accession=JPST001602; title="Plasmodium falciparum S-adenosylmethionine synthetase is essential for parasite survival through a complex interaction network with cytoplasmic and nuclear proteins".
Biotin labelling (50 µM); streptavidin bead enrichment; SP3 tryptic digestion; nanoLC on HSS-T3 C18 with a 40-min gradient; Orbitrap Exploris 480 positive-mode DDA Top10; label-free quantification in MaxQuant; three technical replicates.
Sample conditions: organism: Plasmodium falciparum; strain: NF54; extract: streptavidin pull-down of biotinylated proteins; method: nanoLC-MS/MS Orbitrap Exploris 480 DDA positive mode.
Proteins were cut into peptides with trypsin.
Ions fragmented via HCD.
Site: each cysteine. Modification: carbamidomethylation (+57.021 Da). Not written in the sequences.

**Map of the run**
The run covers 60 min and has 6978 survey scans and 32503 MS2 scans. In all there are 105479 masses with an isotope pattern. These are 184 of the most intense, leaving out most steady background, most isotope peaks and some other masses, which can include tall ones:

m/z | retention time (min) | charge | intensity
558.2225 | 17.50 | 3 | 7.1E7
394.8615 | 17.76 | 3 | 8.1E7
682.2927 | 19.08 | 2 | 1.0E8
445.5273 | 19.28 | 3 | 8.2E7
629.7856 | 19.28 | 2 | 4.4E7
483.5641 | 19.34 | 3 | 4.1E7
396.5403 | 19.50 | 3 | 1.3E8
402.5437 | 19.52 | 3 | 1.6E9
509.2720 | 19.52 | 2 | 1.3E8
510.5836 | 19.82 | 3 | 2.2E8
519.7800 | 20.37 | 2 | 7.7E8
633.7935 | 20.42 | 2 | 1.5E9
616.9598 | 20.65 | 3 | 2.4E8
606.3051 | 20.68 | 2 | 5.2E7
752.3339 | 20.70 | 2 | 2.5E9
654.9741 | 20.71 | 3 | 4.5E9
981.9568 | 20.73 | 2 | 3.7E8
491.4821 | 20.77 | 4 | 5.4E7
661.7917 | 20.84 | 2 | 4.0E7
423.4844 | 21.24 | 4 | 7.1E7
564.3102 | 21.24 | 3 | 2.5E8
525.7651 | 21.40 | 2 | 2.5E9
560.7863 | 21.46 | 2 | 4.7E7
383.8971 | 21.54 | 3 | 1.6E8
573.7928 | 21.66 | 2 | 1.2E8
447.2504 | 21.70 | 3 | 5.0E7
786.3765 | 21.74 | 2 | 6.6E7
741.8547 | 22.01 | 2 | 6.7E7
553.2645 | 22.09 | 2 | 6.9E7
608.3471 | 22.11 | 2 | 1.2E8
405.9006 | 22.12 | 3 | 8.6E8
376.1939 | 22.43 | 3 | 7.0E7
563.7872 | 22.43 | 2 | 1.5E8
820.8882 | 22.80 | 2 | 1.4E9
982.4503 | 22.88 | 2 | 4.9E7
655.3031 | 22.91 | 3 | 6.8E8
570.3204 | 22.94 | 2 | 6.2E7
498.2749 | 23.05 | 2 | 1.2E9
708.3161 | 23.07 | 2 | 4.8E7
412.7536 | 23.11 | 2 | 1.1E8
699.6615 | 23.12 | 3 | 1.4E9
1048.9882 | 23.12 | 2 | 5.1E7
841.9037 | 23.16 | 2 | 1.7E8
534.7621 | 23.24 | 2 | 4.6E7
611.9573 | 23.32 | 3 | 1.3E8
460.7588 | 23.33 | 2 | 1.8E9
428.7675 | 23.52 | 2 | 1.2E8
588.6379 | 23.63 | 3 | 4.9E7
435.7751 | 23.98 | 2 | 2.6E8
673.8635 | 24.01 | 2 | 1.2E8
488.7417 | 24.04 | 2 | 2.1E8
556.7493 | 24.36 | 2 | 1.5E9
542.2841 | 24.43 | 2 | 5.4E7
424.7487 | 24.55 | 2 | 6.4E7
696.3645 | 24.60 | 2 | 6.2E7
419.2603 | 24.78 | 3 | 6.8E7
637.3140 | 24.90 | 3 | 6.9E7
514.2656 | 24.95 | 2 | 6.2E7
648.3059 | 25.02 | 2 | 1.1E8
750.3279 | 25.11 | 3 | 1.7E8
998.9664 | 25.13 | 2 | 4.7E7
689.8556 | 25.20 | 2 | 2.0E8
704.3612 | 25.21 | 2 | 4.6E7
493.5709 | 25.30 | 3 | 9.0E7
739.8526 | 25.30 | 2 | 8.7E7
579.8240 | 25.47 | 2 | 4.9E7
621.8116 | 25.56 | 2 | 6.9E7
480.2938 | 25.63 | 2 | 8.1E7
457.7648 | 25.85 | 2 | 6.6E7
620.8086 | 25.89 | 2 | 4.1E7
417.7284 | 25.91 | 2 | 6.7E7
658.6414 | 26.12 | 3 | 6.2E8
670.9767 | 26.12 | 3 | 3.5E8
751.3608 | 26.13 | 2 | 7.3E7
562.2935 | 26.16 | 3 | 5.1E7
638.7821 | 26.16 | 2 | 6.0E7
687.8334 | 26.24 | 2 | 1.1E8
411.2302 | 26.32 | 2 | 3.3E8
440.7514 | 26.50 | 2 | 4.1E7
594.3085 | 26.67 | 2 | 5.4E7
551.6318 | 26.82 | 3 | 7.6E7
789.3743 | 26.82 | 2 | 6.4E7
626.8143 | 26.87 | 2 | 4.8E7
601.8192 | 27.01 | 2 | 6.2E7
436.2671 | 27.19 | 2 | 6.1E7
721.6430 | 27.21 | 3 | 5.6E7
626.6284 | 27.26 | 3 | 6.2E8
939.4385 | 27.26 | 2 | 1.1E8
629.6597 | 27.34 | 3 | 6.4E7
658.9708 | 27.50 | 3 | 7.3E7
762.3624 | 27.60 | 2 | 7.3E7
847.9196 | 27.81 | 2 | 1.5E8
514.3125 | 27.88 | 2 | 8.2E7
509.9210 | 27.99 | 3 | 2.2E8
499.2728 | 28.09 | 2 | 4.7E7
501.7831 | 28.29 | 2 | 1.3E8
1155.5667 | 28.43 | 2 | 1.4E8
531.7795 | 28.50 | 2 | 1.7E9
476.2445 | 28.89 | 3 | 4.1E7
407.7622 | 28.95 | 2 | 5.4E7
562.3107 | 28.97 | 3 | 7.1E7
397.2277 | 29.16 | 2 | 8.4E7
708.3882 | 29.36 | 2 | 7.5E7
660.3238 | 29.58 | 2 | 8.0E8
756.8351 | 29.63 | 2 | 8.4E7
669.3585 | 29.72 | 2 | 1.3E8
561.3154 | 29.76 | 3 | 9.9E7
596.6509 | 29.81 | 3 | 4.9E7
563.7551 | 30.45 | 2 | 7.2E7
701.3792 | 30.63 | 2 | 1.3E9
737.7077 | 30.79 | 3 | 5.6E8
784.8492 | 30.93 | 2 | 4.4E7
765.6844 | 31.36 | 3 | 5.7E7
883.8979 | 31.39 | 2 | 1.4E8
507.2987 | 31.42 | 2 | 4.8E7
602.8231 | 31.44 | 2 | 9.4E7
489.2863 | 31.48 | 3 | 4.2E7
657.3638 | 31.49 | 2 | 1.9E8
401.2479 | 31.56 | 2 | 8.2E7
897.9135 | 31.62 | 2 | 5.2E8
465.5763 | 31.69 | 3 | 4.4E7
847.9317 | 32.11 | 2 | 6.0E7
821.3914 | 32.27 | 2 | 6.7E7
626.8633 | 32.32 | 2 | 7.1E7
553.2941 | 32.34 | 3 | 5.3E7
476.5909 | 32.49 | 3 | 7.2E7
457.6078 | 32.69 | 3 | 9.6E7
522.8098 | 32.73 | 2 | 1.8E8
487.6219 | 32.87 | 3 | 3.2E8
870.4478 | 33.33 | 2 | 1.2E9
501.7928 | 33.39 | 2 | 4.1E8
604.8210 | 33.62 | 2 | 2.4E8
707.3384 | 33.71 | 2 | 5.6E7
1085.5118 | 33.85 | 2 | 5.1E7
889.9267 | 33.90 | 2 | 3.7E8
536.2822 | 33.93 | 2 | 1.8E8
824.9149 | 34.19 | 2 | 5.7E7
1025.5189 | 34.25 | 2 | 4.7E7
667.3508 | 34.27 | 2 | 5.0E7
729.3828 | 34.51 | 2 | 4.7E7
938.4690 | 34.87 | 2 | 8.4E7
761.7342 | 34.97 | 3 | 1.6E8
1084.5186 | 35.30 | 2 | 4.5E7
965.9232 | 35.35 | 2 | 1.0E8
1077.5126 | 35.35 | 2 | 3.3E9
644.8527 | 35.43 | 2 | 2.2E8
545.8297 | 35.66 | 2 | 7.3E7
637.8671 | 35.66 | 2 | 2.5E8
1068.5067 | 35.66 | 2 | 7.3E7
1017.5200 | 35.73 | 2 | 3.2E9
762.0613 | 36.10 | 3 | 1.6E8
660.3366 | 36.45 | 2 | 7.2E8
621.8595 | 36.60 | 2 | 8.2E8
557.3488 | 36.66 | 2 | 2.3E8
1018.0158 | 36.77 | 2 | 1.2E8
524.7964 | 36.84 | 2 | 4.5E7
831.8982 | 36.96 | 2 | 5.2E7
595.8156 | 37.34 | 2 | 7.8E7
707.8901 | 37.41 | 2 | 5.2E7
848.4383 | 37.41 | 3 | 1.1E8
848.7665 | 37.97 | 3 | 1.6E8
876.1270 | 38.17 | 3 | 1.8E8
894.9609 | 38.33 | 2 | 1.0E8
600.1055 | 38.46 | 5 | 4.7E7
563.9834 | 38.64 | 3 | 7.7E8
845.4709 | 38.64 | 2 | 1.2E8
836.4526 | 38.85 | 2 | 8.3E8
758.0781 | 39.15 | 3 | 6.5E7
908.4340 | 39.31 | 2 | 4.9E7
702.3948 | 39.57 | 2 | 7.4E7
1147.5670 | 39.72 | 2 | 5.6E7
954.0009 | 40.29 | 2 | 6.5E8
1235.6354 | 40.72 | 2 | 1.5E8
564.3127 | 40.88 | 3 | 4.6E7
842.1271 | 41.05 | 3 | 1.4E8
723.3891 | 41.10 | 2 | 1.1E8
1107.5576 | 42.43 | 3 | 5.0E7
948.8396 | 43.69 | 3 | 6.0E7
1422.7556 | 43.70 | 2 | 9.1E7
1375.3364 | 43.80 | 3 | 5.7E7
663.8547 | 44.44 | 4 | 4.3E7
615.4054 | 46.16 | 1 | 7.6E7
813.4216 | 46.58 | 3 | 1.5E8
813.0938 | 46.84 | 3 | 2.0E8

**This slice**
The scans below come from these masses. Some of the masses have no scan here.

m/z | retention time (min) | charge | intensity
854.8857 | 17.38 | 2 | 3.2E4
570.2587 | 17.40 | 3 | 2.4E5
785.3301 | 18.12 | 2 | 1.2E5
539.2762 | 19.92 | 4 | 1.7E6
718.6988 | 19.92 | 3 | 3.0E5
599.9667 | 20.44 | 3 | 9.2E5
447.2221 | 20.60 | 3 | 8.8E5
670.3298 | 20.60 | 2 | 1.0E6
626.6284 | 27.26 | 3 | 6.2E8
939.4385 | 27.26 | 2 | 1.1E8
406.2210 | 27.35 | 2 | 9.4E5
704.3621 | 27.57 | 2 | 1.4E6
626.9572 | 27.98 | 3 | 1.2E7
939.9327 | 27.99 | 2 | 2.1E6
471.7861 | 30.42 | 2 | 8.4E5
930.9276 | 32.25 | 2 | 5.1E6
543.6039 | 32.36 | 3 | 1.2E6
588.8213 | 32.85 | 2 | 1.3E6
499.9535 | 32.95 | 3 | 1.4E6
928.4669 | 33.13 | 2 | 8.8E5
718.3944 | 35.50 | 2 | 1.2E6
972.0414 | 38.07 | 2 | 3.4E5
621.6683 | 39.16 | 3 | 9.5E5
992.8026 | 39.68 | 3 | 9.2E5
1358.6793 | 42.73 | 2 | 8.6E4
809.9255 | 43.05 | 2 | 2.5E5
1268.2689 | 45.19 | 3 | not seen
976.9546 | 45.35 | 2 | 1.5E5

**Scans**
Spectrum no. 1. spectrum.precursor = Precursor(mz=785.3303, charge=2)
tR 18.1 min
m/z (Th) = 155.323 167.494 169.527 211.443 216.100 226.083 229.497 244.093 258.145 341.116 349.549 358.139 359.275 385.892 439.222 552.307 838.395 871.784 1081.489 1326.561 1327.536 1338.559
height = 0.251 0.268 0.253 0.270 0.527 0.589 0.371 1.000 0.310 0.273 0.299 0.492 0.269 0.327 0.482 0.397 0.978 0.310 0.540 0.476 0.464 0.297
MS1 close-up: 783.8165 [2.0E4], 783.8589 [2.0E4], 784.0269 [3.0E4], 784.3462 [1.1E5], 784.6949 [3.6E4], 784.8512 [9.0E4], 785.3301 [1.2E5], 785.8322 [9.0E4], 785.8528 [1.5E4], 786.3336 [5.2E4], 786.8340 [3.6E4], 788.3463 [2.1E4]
First choice: NENMNEGNDIYEK, probability 0.99
Fragment matches: 216.100 -> a2, 226.083 -> b2-H2O, 244.093 -> b2, 258.145 -> y2-H2O, 341.116 -> b3-NH3, 358.139 -> b3, 439.222 -> y3, 552.307 -> y4, 838.395 -> y7, 1081.489 -> y9, 1326.561 -> y11

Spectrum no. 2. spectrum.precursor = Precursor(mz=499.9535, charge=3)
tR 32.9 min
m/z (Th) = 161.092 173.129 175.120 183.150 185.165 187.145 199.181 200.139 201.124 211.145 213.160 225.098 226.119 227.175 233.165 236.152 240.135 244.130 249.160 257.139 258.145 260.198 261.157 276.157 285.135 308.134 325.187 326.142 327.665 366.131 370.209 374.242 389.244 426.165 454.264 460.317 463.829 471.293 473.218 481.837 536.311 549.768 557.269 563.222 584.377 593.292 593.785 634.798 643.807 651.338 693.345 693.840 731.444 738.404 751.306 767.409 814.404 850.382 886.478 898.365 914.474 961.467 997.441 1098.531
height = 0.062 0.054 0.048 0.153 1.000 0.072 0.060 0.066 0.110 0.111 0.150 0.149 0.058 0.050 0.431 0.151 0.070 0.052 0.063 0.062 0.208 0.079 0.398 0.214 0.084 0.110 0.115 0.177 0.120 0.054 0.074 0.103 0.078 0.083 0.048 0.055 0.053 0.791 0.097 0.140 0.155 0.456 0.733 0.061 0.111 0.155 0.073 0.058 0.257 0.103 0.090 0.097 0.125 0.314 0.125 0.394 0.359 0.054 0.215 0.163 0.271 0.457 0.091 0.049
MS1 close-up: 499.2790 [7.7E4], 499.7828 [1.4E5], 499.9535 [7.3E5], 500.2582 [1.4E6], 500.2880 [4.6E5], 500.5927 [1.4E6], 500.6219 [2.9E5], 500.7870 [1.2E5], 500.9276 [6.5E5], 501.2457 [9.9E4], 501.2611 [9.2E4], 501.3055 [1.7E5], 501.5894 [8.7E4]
First choice: LRDDGPLFIPLNK, probability 0.99
Fragment matches: 236.152 -> y4++, 244.130 -> y2-NH3, 261.157 -> y2, 325.187 -> internal PLN, 327.665 -> b6++, 374.242 -> y3, 454.264 -> y4-NH3, 471.293 -> y4, 557.269 -> b5, 584.377 -> y5, 731.444 -> y6, 767.409 -> b7, 886.478 -> a8, 914.474 -> b8
Further peaks fit a co-eluting peptide: LVTSHFYDFLEK (3+, m/z 500.26): 213.160 -> b2, 276.157 -> y2, 389.244 -> y3, 536.311 -> y4, 651.338 -> y5, 814.404 -> y6, 961.467 -> y7, 1098.531 -> y8

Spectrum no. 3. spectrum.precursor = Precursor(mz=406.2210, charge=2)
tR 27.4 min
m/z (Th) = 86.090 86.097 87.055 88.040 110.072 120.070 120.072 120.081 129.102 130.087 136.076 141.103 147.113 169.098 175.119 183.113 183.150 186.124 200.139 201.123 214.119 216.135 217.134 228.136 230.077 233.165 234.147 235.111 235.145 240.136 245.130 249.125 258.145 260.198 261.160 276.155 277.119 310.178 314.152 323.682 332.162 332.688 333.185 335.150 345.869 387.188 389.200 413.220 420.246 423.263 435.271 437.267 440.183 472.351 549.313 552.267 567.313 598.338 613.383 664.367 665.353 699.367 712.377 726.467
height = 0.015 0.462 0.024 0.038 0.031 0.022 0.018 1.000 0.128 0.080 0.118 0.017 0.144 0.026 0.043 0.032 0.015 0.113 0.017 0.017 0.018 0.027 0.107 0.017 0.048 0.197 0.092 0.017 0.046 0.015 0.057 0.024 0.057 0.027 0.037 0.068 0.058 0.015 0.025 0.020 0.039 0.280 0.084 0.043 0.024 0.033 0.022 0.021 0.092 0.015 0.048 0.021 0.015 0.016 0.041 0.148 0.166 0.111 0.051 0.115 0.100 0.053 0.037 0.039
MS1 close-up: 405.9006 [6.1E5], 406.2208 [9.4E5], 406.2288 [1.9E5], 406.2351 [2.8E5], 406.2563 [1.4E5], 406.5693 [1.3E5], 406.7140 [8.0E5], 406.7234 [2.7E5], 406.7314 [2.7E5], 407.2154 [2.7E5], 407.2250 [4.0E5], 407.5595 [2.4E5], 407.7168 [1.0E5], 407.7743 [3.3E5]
First choice: FPFSVSK, probability 0.85
Fragment matches: 120.081 -> Imm-F, 129.102 -> y1-H2O, 130.087 -> y1-NH3, 147.113 -> y1, 216.135 -> y2-H2O, 217.134 -> a2, 234.147 -> y2, 245.130 -> b2, 314.152 -> internal PFS-H2O, 323.682 -> y6-H2O++, 332.162 -> internal PFS, 332.688 -> y6++, 420.246 -> y4, 567.313 -> y5, 664.367 -> y6

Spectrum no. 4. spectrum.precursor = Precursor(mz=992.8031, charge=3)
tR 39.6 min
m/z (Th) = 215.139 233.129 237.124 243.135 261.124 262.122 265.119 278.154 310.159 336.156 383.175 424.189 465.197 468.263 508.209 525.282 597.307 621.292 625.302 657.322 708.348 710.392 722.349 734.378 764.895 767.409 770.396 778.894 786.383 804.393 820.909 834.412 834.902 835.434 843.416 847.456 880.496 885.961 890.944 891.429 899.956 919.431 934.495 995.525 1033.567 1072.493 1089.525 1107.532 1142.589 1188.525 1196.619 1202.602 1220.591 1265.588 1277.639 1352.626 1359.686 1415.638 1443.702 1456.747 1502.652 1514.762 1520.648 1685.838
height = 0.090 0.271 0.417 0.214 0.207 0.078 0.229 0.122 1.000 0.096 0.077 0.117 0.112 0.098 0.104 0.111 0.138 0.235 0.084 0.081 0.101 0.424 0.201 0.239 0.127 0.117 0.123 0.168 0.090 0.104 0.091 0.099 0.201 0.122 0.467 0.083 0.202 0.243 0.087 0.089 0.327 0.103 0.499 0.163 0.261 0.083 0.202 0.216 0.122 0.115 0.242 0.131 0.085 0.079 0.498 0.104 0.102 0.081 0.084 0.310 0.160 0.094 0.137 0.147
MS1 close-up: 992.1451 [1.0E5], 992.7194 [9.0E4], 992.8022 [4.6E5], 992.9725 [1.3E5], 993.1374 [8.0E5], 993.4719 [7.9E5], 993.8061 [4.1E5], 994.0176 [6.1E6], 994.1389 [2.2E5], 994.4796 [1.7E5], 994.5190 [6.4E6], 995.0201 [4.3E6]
First choice: TYAEIEGHSAEGSTSPYYVSLILDDMK, probability 0.99
Fragment matches: 237.124 -> a2, 261.124 -> y2-NH3, 265.119 -> b2, 278.154 -> y2, 336.156 -> b3, 424.189 -> internal PYY, 465.197 -> b4, 508.209 -> y4, 621.292 -> y5, 734.378 -> y6, 847.456 -> y7, 934.495 -> y8, 1033.567 -> y9, 1188.525 -> b11, 1196.619 -> y10, 1359.686 -> y11, 1415.638 -> b26++, 1456.747 -> y12, 1502.652 -> b15-H2O, 1520.648 -> b15

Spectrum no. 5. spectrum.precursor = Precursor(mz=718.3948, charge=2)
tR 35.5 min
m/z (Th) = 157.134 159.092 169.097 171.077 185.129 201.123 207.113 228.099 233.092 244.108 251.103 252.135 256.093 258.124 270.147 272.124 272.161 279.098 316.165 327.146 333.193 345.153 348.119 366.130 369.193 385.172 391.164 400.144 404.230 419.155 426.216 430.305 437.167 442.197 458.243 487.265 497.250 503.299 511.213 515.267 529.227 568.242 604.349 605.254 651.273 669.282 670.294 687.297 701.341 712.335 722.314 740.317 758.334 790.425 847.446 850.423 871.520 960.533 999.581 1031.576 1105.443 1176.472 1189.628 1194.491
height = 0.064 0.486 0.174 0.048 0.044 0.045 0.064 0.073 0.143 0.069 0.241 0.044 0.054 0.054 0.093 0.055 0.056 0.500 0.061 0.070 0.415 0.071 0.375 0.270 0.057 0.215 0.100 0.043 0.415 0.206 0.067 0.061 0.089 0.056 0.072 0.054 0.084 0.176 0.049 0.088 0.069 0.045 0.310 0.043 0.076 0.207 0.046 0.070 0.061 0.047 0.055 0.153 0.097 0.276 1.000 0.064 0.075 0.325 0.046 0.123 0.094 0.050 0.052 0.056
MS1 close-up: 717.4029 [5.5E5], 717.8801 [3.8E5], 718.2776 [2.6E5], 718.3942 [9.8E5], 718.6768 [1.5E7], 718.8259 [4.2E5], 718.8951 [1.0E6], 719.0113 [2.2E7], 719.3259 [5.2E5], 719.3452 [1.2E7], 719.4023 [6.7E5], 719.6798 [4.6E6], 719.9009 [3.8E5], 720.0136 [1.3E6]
First choice: TSTFQNEVVGLLK, probability 0.90
Fragment matches: 171.077 -> b2-H2O, 272.124 -> b3-H2O, 430.305 -> y4, 871.520 -> y8, 999.581 -> y9
Further peaks fit a co-eluting peptide: YDSAPATDGSGTALGWTVAWK (3+, m/z 718.68): 279.098 -> b2, 333.193 -> y2, 366.130 -> b3, 404.230 -> y3, 437.167 -> b4, 503.299 -> y4, 604.349 -> y5, 605.254 -> b6, 790.425 -> y6, 847.446 -> y7, 960.533 -> y8, 1194.491 -> b13

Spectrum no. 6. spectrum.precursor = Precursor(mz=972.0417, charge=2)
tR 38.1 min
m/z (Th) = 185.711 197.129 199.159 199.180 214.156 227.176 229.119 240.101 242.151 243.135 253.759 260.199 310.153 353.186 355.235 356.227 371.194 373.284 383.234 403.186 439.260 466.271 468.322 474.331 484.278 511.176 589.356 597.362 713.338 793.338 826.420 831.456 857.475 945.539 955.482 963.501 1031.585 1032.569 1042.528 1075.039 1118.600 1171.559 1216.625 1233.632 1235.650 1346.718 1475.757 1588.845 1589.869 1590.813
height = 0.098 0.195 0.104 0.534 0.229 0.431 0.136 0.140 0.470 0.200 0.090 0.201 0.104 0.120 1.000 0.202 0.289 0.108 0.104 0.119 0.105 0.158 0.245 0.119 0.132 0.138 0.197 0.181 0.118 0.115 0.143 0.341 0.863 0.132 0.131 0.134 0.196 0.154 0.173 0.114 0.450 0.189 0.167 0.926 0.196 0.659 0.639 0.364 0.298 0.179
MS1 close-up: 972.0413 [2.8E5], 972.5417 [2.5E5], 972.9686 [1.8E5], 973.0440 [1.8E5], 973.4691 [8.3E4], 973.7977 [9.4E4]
First choice: LLQLEIDSSINQDTILK, probability 0.99
Fragment matches: 199.180 -> a2, 214.156 -> internal LQ-CO, 227.176 -> b2, 229.119 -> internal ID, 242.151 -> internal LQ, 243.135 -> internal LE, 260.199 -> y2, 353.186 -> internal QLE-H2O, 355.235 -> b3, 371.194 -> internal QLE, 373.284 -> y3, 403.186 -> internal IDSS, 468.322 -> b4, 474.331 -> y4, 484.278 -> internal LQLE, 589.356 -> y5, 597.362 -> b5, 831.456 -> y7, 1031.585 -> y9, 1118.600 -> y10, 1216.625 -> y11-NH3, 1233.632 -> y11, 1346.718 -> y12, 1475.757 -> y13, 1588.845 -> y14

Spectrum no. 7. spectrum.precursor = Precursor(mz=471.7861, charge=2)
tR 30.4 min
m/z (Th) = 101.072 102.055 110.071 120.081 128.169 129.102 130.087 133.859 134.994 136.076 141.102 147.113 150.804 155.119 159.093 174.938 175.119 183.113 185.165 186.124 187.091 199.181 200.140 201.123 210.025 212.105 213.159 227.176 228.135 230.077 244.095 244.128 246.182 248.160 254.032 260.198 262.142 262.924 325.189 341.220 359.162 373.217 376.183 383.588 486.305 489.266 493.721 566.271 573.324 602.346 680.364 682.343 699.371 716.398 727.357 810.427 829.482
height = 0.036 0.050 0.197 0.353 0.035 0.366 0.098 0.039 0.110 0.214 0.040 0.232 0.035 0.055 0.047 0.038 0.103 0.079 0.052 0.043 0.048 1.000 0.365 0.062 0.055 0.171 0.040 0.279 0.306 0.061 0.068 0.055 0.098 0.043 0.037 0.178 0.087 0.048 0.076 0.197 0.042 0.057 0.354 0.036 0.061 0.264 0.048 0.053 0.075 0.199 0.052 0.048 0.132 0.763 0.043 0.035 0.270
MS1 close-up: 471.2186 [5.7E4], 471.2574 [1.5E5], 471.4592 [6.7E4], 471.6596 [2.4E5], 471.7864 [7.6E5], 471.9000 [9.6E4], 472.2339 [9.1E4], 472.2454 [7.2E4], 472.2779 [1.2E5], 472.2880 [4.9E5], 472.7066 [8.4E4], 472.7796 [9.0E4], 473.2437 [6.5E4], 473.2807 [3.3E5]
First choice: IINLINDK, probability 0.70; or LLNLLNDK, probability 0.30
Fragment matches, assuming the first: 129.102 -> y1-H2O, 130.087 -> y1-NH3, 147.113 -> y1, 199.181 -> a2, 200.140 -> internal IN-CO, 227.176 -> b2, 228.135 -> internal IN, 230.077 -> internal ND, 244.128 -> y2-H2O, 262.142 -> y2, 341.220 -> b3, 359.162 -> y3-NH3, 376.183 -> y3, 489.266 -> y4, 602.346 -> y5, 699.371 -> y6-NH3, 716.398 -> y6, 829.482 -> y7

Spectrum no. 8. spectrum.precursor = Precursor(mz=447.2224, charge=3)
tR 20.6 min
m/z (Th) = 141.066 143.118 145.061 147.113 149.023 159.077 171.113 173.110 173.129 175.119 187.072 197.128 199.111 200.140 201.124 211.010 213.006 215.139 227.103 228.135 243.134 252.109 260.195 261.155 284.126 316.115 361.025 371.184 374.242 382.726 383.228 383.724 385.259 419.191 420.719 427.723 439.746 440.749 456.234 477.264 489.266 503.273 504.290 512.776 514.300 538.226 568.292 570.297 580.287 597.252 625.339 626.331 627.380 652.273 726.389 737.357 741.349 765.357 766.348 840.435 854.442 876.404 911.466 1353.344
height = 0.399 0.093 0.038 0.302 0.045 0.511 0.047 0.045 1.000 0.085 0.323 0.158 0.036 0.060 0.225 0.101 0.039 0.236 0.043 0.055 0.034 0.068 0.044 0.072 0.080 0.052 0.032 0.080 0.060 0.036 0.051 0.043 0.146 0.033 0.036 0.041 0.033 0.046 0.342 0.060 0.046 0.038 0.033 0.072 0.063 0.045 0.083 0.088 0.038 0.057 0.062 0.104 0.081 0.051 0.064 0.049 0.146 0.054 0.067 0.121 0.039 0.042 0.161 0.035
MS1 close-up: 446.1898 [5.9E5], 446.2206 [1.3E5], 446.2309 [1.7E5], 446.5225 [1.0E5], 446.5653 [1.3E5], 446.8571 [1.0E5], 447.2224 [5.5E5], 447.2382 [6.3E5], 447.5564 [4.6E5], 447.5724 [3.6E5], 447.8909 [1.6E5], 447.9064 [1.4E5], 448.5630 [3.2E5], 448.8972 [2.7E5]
First choice: GEEIGLDHDNIK, probability 0.99
Fragment matches: 147.113 -> y1, 159.077 -> a2, 187.072 -> b2, 260.195 -> y2, 316.115 -> b3, 371.184 -> y6++, 374.242 -> y3, 427.723 -> y7++, 456.234 -> y8++, 489.266 -> y4, 512.776 -> y9++, 568.292 -> y10-H2O++, 626.331 -> y5, 741.349 -> y6, 854.442 -> y7, 911.466 -> y8

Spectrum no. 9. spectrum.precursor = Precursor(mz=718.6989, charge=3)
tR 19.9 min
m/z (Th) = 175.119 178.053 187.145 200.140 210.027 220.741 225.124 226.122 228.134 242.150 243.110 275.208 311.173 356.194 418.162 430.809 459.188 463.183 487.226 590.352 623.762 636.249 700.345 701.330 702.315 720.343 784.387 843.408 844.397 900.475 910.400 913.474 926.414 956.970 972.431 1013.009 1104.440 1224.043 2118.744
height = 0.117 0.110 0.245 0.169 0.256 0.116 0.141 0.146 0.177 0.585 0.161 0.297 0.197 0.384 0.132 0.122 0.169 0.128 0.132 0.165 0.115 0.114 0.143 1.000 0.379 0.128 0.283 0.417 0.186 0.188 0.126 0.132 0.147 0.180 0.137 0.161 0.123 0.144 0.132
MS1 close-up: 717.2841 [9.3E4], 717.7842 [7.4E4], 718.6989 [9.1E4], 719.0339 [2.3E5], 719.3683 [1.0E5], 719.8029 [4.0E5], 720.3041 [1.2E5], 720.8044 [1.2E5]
First choice: IQNITQNNSDLHADISDKK, probability 0.90
Fragment matches: 225.124 -> b2-NH3, 242.150 -> b2, 275.208 -> y2, 356.194 -> b3, 590.352 -> y5, 720.343 -> y13-NH3++, 843.408 -> y15++, 913.474 -> y8, 956.970 -> y17++

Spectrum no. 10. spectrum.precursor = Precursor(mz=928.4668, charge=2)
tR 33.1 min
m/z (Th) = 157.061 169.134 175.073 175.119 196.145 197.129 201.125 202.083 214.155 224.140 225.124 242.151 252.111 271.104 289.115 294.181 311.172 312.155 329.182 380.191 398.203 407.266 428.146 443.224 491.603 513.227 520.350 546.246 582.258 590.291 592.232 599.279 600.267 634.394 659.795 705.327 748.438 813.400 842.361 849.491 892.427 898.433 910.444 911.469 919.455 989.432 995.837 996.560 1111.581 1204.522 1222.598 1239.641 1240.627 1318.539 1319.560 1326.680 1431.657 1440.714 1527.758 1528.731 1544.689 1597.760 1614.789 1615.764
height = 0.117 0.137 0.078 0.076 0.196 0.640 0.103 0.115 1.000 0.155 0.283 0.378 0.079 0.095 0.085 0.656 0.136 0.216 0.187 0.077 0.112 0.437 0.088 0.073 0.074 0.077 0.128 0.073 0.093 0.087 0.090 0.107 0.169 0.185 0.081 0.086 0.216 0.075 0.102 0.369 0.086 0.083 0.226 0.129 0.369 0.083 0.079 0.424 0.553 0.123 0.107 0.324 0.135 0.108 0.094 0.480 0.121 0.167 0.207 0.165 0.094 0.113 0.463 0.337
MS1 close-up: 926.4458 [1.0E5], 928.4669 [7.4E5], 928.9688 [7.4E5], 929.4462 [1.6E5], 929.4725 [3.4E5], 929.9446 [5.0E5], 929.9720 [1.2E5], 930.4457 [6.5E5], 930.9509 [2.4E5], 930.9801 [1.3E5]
First choice: QLSSNSQDFTNNILFK, probability 0.99
Fragment matches: 157.061 -> internal SS-H2O, 175.073 -> internal SS, 201.125 -> internal LS, 202.083 -> internal SN, 214.155 -> a2, 224.140 -> b2-H2O, 225.124 -> b2-NH3, 242.151 -> b2, 271.104 -> internal SSN-H2O, 289.115 -> internal SSN, 294.181 -> y2, 311.172 -> b3-H2O, 312.155 -> b3-NH3, 329.182 -> b3, 398.203 -> b4-H2O, 407.266 -> y3, 443.224 -> internal TNNI, 513.227 -> b5-NH3, 520.350 -> y4, 599.279 -> b6-H2O, 600.267 -> b6-NH3, 634.394 -> y5, 748.438 -> y6, 842.361 -> b8-H2O, 849.491 -> y7, 919.455 -> precursor-H2O++, 989.432 -> b9-H2O, 996.560 -> y8, 1111.581 -> y9, 1204.522 -> b11-H2O, 1222.598 -> y10-NH3, 1239.641 -> y10, 1319.560 -> b12-NH3, 1326.680 -> y11, 1431.657 -> b13-H2O, 1440.714 -> y12, 1527.758 -> y13, 1597.760 -> y14-NH3, 1614.789 -> y14

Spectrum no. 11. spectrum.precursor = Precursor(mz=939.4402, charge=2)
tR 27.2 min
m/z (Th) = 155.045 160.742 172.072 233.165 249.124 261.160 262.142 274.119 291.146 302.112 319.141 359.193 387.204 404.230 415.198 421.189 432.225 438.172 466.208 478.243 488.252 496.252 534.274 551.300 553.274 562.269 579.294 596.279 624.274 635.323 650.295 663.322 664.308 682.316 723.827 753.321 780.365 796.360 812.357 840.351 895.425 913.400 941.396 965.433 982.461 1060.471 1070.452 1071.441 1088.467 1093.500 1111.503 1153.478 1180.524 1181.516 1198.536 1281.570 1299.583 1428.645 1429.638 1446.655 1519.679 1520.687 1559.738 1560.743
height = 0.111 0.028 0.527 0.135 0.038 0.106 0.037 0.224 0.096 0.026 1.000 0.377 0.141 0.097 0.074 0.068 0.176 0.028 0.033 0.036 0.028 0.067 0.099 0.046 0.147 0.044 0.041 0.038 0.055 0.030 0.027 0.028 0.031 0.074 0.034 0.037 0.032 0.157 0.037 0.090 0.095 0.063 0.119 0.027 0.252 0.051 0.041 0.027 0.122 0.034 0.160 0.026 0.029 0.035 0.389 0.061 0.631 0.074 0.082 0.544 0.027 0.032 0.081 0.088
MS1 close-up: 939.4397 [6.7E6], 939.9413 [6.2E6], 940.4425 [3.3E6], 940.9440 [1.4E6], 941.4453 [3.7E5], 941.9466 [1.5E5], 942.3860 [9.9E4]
First choice: GNFLFTSESVNEGHPDK, probability 0.99
Fragment matches: 155.045 -> b2-NH3, 172.072 -> b2, 233.165 -> internal FL-CO, 249.124 -> internal FT, 261.160 -> internal FL, 262.142 -> y2, 291.146 -> a3, 302.112 -> b3-NH3, 319.141 -> b3, 359.193 -> y3, 404.230 -> a4, 415.198 -> b4-NH3, 432.225 -> b4, 438.172 -> internal NEGH, 478.243 -> y4-H2O, 496.252 -> y4, 551.300 -> a5, 553.274 -> y5, 562.269 -> b5-NH3, 579.294 -> b5, 650.295 -> y12++, 664.308 -> y6-H2O, 682.316 -> y6, 723.827 -> y13++, 780.365 -> y14++, 796.360 -> y7, 895.425 -> y8, 965.433 -> b9-H2O, 982.461 -> y9, 1093.500 -> y10-H2O, 1111.503 -> y10, 1180.524 -> y11-H2O, 1181.516 -> y11-NH3, 1198.536 -> y11, 1281.570 -> y12-H2O, 1299.583 -> y12, 1428.645 -> y13-H2O, 1429.638 -> y13-NH3, 1446.655 -> y13, 1519.679 -> b14, 1520.687 -> b14 M+1, 1559.738 -> y14, 1560.743 -> y14 M+1

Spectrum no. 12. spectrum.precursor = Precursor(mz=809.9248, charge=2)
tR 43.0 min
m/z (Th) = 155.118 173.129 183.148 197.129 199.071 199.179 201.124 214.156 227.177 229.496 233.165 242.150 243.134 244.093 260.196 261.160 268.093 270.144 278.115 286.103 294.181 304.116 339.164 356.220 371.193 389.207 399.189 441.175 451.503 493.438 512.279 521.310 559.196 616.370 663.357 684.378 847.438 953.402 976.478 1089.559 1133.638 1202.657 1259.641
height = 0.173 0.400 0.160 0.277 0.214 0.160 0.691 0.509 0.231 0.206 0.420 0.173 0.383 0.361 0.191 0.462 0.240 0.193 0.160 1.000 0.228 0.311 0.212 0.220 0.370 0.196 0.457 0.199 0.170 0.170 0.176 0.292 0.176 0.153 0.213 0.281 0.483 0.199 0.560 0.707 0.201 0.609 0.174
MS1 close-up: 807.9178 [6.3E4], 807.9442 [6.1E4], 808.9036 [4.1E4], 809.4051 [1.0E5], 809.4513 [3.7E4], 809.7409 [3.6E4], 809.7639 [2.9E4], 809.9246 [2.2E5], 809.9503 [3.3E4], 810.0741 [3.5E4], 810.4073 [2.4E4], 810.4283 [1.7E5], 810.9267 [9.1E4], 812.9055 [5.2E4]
First choice: ESSILLEYYNIFK, probability 0.99
Fragment matches: 199.071 -> b2-H2O, 286.103 -> b3-H2O, 294.181 -> y2, 304.116 -> b3, 356.220 -> internal LLE, 399.189 -> b4-H2O, 441.175 -> internal YYN, 512.279 -> b5-H2O, 521.310 -> y4, 684.378 -> y5, 847.438 -> y6, 976.478 -> y7, 1089.559 -> y8, 1202.657 -> y9

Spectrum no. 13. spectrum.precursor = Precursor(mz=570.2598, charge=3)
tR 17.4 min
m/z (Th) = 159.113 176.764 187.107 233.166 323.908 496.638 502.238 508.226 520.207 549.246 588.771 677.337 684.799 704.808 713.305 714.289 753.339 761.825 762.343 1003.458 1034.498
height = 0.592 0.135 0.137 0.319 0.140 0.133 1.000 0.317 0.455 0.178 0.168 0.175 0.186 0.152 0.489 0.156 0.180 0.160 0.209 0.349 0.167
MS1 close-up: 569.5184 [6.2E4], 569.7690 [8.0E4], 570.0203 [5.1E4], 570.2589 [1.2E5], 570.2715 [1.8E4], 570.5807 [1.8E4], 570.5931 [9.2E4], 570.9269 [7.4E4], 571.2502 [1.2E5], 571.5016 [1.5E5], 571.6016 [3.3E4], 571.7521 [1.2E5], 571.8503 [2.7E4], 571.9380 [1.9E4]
First choice: SVPGSYDPNDKENMR, probability 0.90
Fragment matches: 159.113 -> a2, 187.107 -> b2, 502.238 -> y8++, 508.226 -> y13+++, 549.246 -> y4, 677.337 -> y5, 684.799 -> y11++, 713.305 -> y12++, 761.825 -> y13++, 1003.458 -> y8

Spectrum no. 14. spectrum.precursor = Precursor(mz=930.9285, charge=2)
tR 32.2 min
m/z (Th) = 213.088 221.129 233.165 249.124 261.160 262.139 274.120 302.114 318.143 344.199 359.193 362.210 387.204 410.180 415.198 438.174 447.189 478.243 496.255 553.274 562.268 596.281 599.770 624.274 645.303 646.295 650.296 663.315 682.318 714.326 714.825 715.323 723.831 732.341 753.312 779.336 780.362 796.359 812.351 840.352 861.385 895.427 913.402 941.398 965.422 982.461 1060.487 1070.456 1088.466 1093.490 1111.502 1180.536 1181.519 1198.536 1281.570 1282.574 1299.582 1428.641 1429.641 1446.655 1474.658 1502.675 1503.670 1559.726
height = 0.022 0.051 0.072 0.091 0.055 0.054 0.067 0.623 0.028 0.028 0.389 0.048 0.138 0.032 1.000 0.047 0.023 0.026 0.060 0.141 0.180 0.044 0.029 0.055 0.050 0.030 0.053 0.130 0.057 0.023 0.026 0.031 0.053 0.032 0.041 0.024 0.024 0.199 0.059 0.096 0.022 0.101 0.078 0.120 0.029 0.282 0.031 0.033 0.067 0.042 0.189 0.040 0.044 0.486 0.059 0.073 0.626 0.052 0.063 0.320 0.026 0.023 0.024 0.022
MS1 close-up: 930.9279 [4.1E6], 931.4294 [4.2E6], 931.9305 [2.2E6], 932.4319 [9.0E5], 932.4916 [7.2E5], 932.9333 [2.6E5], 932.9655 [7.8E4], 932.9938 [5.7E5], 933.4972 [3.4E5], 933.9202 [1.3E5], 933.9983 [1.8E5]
Relative to scan 11, this peptide measures about 17.02 Da lighter. Shared peaks include that scan's y9, y10, y11, y12, y12++, y13, y13++ and y14. Moved by the same mass: that scan's b3 to 302.114, b4 to 415.198, b5 to 562.268.
First choice: GN[Ammonia-loss]FLFTSESVNEGHPDK, probability 0.70
Fragment matches: 213.088 -> internal PD, 221.129 -> internal FT-CO, 233.165 -> internal FL-CO, 249.124 -> internal FT, 261.160 -> internal FL, 262.139 -> y2, 274.120 -> a3, 302.114 -> b3, 344.199 -> internal LFT-H2O, 359.193 -> y3, 362.210 -> internal LFT, 387.204 -> a4, 415.198 -> b4, 438.174 -> internal NEGH, 478.243 -> y4-H2O, 496.255 -> y4, 553.274 -> y5, 562.268 -> b5, 599.770 -> y11++, 645.303 -> b6-H2O, 646.295 -> b6-NH3, 650.296 -> y12++, 663.315 -> b6, 682.318 -> y6, 714.825 -> y13-H2O++, 715.323 -> y13-NH3++, 723.831 -> y13++, 732.341 -> b7-H2O, 779.336 -> y7-NH3, 796.359 -> y7, 861.385 -> b8-H2O, 895.427 -> y8, 982.461 -> y9, 1093.490 -> y10-H2O, 1111.502 -> y10, 1180.536 -> y11-H2O, 1181.519 -> y11-NH3, 1198.536 -> y11, 1281.570 -> y12-H2O, 1282.574 -> y12-H2O M+1, 1299.582 -> y12, 1428.641 -> y13-H2O, 1429.641 -> y13-H2O M+1, 1446.655 -> y13, 1559.726 -> y14

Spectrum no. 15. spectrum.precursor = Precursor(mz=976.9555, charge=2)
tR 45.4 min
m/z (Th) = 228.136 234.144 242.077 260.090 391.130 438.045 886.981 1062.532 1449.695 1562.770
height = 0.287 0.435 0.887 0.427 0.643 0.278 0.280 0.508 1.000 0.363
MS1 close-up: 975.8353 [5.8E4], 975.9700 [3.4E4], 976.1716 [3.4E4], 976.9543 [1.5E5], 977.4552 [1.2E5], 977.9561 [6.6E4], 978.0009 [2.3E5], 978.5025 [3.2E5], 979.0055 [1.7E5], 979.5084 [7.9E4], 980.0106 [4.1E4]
First choice: DSGMINCLMEK[Biotin]LTSK, probability 0.35
Fragment matches: 228.136 -> internal IN, 234.144 -> y2, 242.077 -> b3-H2O, 260.090 -> b3, 391.130 -> b4, 1062.532 -> y7, 1449.695 -> y10, 1562.770 -> y11

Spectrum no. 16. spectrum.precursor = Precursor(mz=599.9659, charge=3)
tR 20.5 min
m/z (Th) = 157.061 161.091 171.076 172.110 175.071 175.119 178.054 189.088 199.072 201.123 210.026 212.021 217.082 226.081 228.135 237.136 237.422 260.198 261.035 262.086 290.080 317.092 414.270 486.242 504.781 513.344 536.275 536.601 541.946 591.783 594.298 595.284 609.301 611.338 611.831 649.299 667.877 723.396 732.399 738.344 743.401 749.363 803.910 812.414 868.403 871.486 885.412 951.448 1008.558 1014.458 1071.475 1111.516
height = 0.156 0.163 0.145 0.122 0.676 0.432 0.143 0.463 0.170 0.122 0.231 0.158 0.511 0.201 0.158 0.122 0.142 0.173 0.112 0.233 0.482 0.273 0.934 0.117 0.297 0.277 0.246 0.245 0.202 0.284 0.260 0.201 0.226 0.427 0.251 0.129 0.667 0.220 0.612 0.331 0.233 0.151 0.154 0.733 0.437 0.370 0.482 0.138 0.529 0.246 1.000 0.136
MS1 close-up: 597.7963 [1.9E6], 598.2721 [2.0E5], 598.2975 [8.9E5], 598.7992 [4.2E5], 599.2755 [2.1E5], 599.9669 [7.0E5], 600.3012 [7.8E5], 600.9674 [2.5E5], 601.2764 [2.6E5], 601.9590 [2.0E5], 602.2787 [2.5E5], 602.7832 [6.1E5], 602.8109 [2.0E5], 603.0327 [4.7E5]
First choice: SSCEINVHKDDVPGIK, probability 0.99
Fragment matches: 157.061 -> b2-H2O, 175.071 -> b2, 228.135 -> internal IN, 237.136 -> internal VH, 260.198 -> y2, 262.086 -> internal CE-CO, 290.080 -> internal CE, 317.092 -> b3-H2O, 414.270 -> y4, 504.781 -> y9++, 513.344 -> y5, 541.946 -> y14+++, 594.298 -> precursor-NH3+++, 611.338 -> y11++, 667.877 -> y12++, 723.396 -> y13-H2O++, 732.399 -> y13++, 743.401 -> y7, 803.910 -> y14-NH3++, 812.414 -> y14++, 871.486 -> y8, 1008.558 -> y9
Further peaks fit a co-eluting peptide: KGEFETGFER (2+, m/z 600.29): 175.119 -> y1, 609.301 -> y5, 738.344 -> y6, 885.412 -> y7, 1014.458 -> y8, 1071.475 -> y9

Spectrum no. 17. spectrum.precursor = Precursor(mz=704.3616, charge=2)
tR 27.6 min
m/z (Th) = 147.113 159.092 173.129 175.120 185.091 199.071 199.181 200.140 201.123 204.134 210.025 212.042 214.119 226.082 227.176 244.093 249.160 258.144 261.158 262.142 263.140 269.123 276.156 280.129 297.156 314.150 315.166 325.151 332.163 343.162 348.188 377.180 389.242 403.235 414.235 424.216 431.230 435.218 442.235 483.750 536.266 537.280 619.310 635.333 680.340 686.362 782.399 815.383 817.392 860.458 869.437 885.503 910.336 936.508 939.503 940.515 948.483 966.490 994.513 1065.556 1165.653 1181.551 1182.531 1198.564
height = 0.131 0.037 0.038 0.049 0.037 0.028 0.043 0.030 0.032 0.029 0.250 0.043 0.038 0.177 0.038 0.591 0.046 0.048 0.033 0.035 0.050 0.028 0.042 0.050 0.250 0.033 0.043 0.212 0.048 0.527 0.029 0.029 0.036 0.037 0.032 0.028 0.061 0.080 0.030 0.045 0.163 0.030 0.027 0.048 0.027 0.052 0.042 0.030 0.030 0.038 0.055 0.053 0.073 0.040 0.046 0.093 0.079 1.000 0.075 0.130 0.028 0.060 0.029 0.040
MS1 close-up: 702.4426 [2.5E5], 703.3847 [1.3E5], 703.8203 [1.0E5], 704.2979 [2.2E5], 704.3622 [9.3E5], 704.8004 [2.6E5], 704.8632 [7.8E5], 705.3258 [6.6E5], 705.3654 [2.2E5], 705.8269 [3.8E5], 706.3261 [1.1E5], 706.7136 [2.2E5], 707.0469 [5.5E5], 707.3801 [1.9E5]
First choice: ENVVPSFVTSNSK, probability 0.99
Fragment matches: 147.113 -> y1, 173.129 -> internal VT-CO, 185.091 -> internal PS, 201.123 -> internal VT, 214.119 -> internal NV, 226.082 -> b2-H2O, 244.093 -> b2, 314.150 -> internal PSF-H2O, 315.166 -> a3, 325.151 -> b3-H2O, 332.163 -> internal PSF, 343.162 -> b3, 348.188 -> y3, 414.235 -> a4, 424.216 -> b4-H2O, 431.230 -> internal VPSF, 435.218 -> y4, 442.235 -> b4, 483.750 -> y9++, 536.266 -> y5, 619.310 -> internal PSFVTS, 635.333 -> y6, 782.399 -> y7, 869.437 -> y8, 948.483 -> y9-H2O, 966.490 -> y9, 1065.556 -> y10

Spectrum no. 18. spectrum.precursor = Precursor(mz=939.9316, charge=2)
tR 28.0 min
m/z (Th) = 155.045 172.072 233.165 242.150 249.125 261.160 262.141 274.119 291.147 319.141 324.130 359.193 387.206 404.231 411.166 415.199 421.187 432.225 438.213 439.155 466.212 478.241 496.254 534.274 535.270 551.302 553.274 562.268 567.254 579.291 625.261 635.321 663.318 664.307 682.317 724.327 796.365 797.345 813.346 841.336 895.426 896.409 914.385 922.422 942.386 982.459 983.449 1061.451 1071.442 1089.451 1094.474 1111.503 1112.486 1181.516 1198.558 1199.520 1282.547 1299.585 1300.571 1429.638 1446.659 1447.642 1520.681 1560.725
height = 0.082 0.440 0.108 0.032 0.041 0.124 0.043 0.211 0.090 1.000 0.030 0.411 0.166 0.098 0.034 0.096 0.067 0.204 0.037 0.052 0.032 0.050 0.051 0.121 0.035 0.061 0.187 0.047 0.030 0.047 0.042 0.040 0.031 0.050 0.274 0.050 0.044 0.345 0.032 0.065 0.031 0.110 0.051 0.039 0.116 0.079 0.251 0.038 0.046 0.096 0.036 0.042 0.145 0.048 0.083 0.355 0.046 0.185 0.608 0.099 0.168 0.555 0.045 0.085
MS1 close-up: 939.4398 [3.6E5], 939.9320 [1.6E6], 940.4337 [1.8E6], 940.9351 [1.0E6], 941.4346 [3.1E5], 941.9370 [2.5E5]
Relative to scan 11, the neutral mass is about 0.98 Da heavier. Recurring here: that scan's b3, b4, b5, y2, y3, y4, y5 and y6. Shifted by that mass: scan 11's b14 to 1520.681, y7 to 797.345, y10 to 1112.486, y11 to 1199.520, y12 to 1300.571.
First choice: GNFLFTSESVN[Deamidated]EGHPDK, probability 0.98
Fragment matches: 155.045 -> b2-NH3, 172.072 -> b2, 233.165 -> internal FL-CO, 249.125 -> internal FT, 261.160 -> internal FL, 262.141 -> y2, 291.147 -> a3, 319.141 -> b3, 324.130 -> internal EGH, 359.193 -> y3, 404.231 -> a4, 415.199 -> b4-NH3, 421.187 -> internal EGHP, 432.225 -> b4, 439.155 -> internal N[Deamidated]EGH, 478.241 -> y4-H2O, 496.254 -> y4, 551.302 -> a5, 553.274 -> y5, 562.268 -> b5-NH3, 579.291 -> b5, 663.318 -> b6-NH3, 664.307 -> y6-H2O, 682.317 -> y6, 724.327 -> y13++, 797.345 -> y7, 896.409 -> b8, 983.449 -> b9, 1094.474 -> y10-H2O, 1112.486 -> y10, 1181.516 -> y11-H2O, 1199.520 -> y11, 1282.547 -> y12-H2O, 1300.571 -> y12, 1429.638 -> y13-H2O, 1447.642 -> y13, 1520.681 -> b14, 1560.725 -> y14

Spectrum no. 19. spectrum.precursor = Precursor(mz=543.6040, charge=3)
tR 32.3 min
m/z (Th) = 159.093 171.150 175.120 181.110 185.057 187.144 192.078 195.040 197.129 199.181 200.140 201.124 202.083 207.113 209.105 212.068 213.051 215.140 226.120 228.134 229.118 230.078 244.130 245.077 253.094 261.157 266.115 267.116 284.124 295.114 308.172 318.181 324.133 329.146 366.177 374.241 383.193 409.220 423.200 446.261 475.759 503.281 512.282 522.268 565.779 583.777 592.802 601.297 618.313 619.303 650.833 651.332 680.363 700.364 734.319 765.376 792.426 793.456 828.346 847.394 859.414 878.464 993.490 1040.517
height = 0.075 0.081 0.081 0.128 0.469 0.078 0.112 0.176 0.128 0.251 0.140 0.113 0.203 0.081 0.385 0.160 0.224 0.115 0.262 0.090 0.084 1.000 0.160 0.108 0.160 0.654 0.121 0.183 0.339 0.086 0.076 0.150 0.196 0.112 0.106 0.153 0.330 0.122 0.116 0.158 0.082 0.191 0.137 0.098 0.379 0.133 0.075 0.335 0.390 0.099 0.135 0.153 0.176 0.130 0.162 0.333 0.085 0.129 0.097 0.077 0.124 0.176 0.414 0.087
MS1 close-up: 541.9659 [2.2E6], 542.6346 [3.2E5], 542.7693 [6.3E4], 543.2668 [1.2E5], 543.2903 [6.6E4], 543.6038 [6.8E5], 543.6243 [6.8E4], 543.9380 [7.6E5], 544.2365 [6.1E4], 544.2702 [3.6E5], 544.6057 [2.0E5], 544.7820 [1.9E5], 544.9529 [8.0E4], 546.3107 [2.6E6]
First choice: DNVVAHDIFDEINK, probability 0.99
Fragment matches: 181.110 -> internal AH-CO, 200.140 -> internal IN-CO, 201.124 -> internal DI-CO, 202.083 -> a2, 209.105 -> internal AH, 212.068 -> b2-H2O, 213.051 -> b2-NH3, 228.134 -> internal IN, 229.118 -> internal DI, 230.078 -> b2, 244.130 -> y2-NH3, 245.077 -> internal DE, 253.094 -> internal HD, 261.157 -> y2, 308.172 -> internal VAH, 324.133 -> internal AHD, 329.146 -> b3, 366.177 -> internal HDI, 374.241 -> y3, 383.193 -> y6++, 423.200 -> internal VAHD, 503.281 -> y4, 565.779 -> y9++, 601.297 -> y10++, 618.313 -> y5, 650.833 -> y11++, 651.332 -> y11++ M+1, 700.364 -> y12++, 734.319 -> b7-NH3, 765.376 -> y6, 847.394 -> b8-NH3, 878.464 -> y7, 993.490 -> y8

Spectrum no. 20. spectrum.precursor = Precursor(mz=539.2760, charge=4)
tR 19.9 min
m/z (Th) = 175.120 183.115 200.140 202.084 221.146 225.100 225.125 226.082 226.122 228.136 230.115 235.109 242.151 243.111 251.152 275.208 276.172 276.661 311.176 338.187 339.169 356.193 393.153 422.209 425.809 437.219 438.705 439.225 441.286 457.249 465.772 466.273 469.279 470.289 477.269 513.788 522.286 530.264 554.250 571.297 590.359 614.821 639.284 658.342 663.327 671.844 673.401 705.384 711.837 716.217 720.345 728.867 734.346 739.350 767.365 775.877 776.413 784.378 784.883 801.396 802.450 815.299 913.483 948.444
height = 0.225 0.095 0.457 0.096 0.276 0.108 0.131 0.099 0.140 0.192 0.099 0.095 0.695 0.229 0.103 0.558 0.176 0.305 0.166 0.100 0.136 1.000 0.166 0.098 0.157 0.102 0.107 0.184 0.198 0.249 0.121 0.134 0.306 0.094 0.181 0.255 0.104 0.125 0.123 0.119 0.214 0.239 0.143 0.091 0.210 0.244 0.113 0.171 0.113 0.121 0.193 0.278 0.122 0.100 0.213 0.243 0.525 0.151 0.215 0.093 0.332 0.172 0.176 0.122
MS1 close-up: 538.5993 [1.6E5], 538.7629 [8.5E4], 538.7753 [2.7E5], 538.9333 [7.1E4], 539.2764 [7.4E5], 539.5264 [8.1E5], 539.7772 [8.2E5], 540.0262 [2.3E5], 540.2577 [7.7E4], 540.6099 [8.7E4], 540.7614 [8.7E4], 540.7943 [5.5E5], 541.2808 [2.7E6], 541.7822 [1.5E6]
Same neutral mass as scan 9, at another charge and at about the same time. Recurring here: that scan's b2, b3, y2, y5 and y8.
First choice: IQNITQNNSDLHADISDKK, probability 0.99
Fragment matches: 200.140 -> internal NI-CO, 202.084 -> internal NS, 225.125 -> b2-NH3, 228.136 -> internal NI, 230.115 -> internal TQ, 242.151 -> b2, 243.111 -> internal QN, 251.152 -> internal LH, 275.208 -> y2, 338.187 -> b3-H2O, 339.169 -> b3-NH3, 356.193 -> b3, 437.219 -> internal DLHA, 441.286 -> a4, 457.249 -> y8++, 469.279 -> b4, 477.269 -> y4, 513.788 -> y9++, 571.297 -> y10++, 590.359 -> y5, 614.821 -> y11++, 663.327 -> y12-NH3++, 671.844 -> y12++, 705.384 -> y6, 720.345 -> y13-NH3++, 728.867 -> y13++, 776.413 -> y7, 784.378 -> y14-NH3++, 784.883 -> y14-NH3++ M+1, 913.483 -> y8, 948.444 -> y17-NH3++

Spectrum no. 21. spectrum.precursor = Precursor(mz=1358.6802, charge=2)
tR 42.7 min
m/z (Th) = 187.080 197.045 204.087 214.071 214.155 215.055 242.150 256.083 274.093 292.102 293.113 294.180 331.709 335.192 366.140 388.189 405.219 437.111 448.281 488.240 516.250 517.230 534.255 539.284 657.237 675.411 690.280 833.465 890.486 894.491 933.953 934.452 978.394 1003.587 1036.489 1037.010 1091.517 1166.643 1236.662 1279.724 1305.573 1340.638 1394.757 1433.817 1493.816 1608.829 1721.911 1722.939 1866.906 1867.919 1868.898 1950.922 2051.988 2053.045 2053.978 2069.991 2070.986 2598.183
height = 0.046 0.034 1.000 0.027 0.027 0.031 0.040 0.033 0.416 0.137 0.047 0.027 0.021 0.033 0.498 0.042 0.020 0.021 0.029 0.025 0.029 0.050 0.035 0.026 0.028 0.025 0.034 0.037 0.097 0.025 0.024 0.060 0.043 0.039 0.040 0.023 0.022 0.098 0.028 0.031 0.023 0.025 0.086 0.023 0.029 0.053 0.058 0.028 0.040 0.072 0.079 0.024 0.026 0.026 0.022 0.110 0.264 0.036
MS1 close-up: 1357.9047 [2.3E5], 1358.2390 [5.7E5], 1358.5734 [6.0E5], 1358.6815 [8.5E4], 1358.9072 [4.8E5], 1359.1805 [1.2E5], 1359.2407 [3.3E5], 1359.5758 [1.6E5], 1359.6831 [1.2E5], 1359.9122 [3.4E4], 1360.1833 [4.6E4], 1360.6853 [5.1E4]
First choice: QIYEMSNELDVDIYLGGTNLLTSK, probability 0.99
Fragment matches: 214.155 -> a2, 242.150 -> b2, 335.192 -> y3, 388.189 -> b3-NH3, 405.219 -> b3, 448.281 -> y4, 516.250 -> b4-H2O, 517.230 -> b4-NH3, 534.255 -> b4, 675.411 -> y6, 833.465 -> y8, 890.486 -> y9, 978.394 -> b8-NH3, 1003.587 -> y10, 1166.643 -> y11, 1279.724 -> y12, 1305.573 -> b11-NH3, 1394.757 -> y13, 1493.816 -> y14, 1608.829 -> y15, 1721.911 -> y16

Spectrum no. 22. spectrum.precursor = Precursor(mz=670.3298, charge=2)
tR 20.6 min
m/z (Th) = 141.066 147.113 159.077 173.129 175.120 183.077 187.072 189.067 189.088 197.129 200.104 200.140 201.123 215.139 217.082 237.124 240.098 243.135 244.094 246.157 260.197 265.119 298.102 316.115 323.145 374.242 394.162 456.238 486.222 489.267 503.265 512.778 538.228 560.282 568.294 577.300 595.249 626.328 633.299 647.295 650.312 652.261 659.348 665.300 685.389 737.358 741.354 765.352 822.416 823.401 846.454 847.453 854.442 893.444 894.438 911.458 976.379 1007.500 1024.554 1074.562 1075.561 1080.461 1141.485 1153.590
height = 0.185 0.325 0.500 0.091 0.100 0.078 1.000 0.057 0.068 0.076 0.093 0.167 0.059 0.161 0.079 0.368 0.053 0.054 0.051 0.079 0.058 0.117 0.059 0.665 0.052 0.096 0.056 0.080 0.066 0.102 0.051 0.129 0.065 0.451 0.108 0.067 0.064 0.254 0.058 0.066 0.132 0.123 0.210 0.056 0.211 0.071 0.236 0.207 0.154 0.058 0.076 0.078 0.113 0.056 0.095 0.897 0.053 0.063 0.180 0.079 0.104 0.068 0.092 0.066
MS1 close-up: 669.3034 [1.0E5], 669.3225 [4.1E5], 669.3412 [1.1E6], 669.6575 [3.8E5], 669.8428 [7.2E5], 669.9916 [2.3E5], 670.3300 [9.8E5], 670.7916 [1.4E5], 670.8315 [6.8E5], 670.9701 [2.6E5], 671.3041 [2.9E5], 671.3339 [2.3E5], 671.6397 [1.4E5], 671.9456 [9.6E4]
The same neutral mass as scan 8, in a different charge state and at about the same time. The peaks in common include scan 8's y3, y4, y5, y6, y7, y8, y8++ and y9++.
First choice: GEEIGLDHDNIK, probability 0.99
Fragment matches: 147.113 -> y1, 159.077 -> a2, 187.072 -> b2, 215.139 -> internal EI-CO, 243.135 -> internal EI, 260.197 -> y2, 298.102 -> b3-H2O, 316.115 -> b3, 374.242 -> y3, 456.238 -> y8++, 486.222 -> b5, 489.267 -> y4, 512.778 -> y9++, 568.294 -> y10-H2O++, 577.300 -> y10++, 626.328 -> y5, 633.299 -> y11-NH3++, 741.354 -> y6, 854.442 -> y7, 893.444 -> y8-H2O, 894.438 -> y8-NH3, 911.458 -> y8, 1024.554 -> y9, 1080.461 -> b10, 1153.590 -> y10

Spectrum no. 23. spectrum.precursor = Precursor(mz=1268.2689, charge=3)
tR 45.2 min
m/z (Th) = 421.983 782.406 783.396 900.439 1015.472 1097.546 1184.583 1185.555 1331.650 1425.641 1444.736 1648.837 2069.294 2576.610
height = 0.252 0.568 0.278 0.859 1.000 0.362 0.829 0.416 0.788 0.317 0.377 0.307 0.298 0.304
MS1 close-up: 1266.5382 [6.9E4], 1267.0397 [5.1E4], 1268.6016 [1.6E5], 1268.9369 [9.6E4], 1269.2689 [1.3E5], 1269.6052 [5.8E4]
First choice: DKGGSNDLIDPMSINIENGWSDIFSSDISQGTYVK, probability 0.60
Fragment matches: 782.406 -> y7, 900.439 -> b9, 1015.472 -> b10, 1097.546 -> y10, 1184.583 -> y11, 1331.650 -> y12, 1444.736 -> y13

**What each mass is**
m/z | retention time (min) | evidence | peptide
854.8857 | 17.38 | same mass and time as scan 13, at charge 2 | SVPGSYDPNDKENMR
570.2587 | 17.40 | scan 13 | SVPGSYDPNDKENMR
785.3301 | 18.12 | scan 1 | NENMNEGNDIYEK
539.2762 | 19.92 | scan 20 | IQNITQNNSDLHADISDKK
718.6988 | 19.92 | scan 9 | IQNITQNNSDLHADISDKK
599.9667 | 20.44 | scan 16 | SSCEINVHKDDVPGIK
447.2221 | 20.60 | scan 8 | GEEIGLDHDNIK
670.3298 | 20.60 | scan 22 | GEEIGLDHDNIK
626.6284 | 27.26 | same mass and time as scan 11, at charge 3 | GNFLFTSESVNEGHPDK
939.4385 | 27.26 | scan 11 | GNFLFTSESVNEGHPDK
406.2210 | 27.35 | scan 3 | FPFSVSK
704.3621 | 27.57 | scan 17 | ENVVPSFVTSNSK
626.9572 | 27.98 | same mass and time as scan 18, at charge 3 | GNFLFTSESVN[Deamidated]EGHPDK
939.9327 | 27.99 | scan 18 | GNFLFTSESVN[Deamidated]EGHPDK
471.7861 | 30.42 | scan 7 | IINLINDK (I or L uncertain)
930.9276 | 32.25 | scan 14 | GN[Ammonia-loss]FLFTSESVNEGHPDK (uncertain)
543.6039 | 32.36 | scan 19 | DNVVAHDIFDEINK
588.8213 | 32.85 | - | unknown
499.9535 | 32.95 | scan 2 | LRDDGPLFIPLNK
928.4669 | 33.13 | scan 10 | QLSSNSQDFTNNILFK
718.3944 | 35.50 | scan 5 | TSTFQNEVVGLLK
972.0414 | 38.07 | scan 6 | LLQLEIDSSINQDTILK
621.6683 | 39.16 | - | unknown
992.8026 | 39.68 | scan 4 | TYAEIEGHSAEGSTSPYYVSLILDDMK
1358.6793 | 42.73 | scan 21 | QIYEMSNELDVDIYLGGTNLLTSK
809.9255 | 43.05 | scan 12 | ESSILLEYYNIFK
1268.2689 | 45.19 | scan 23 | DKGGSNDLIDPMSINIENGWSDIFSSDISQGTYVK (uncertain)
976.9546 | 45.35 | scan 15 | DSGMINCLMEK[Biotin]LTSK (only a guess)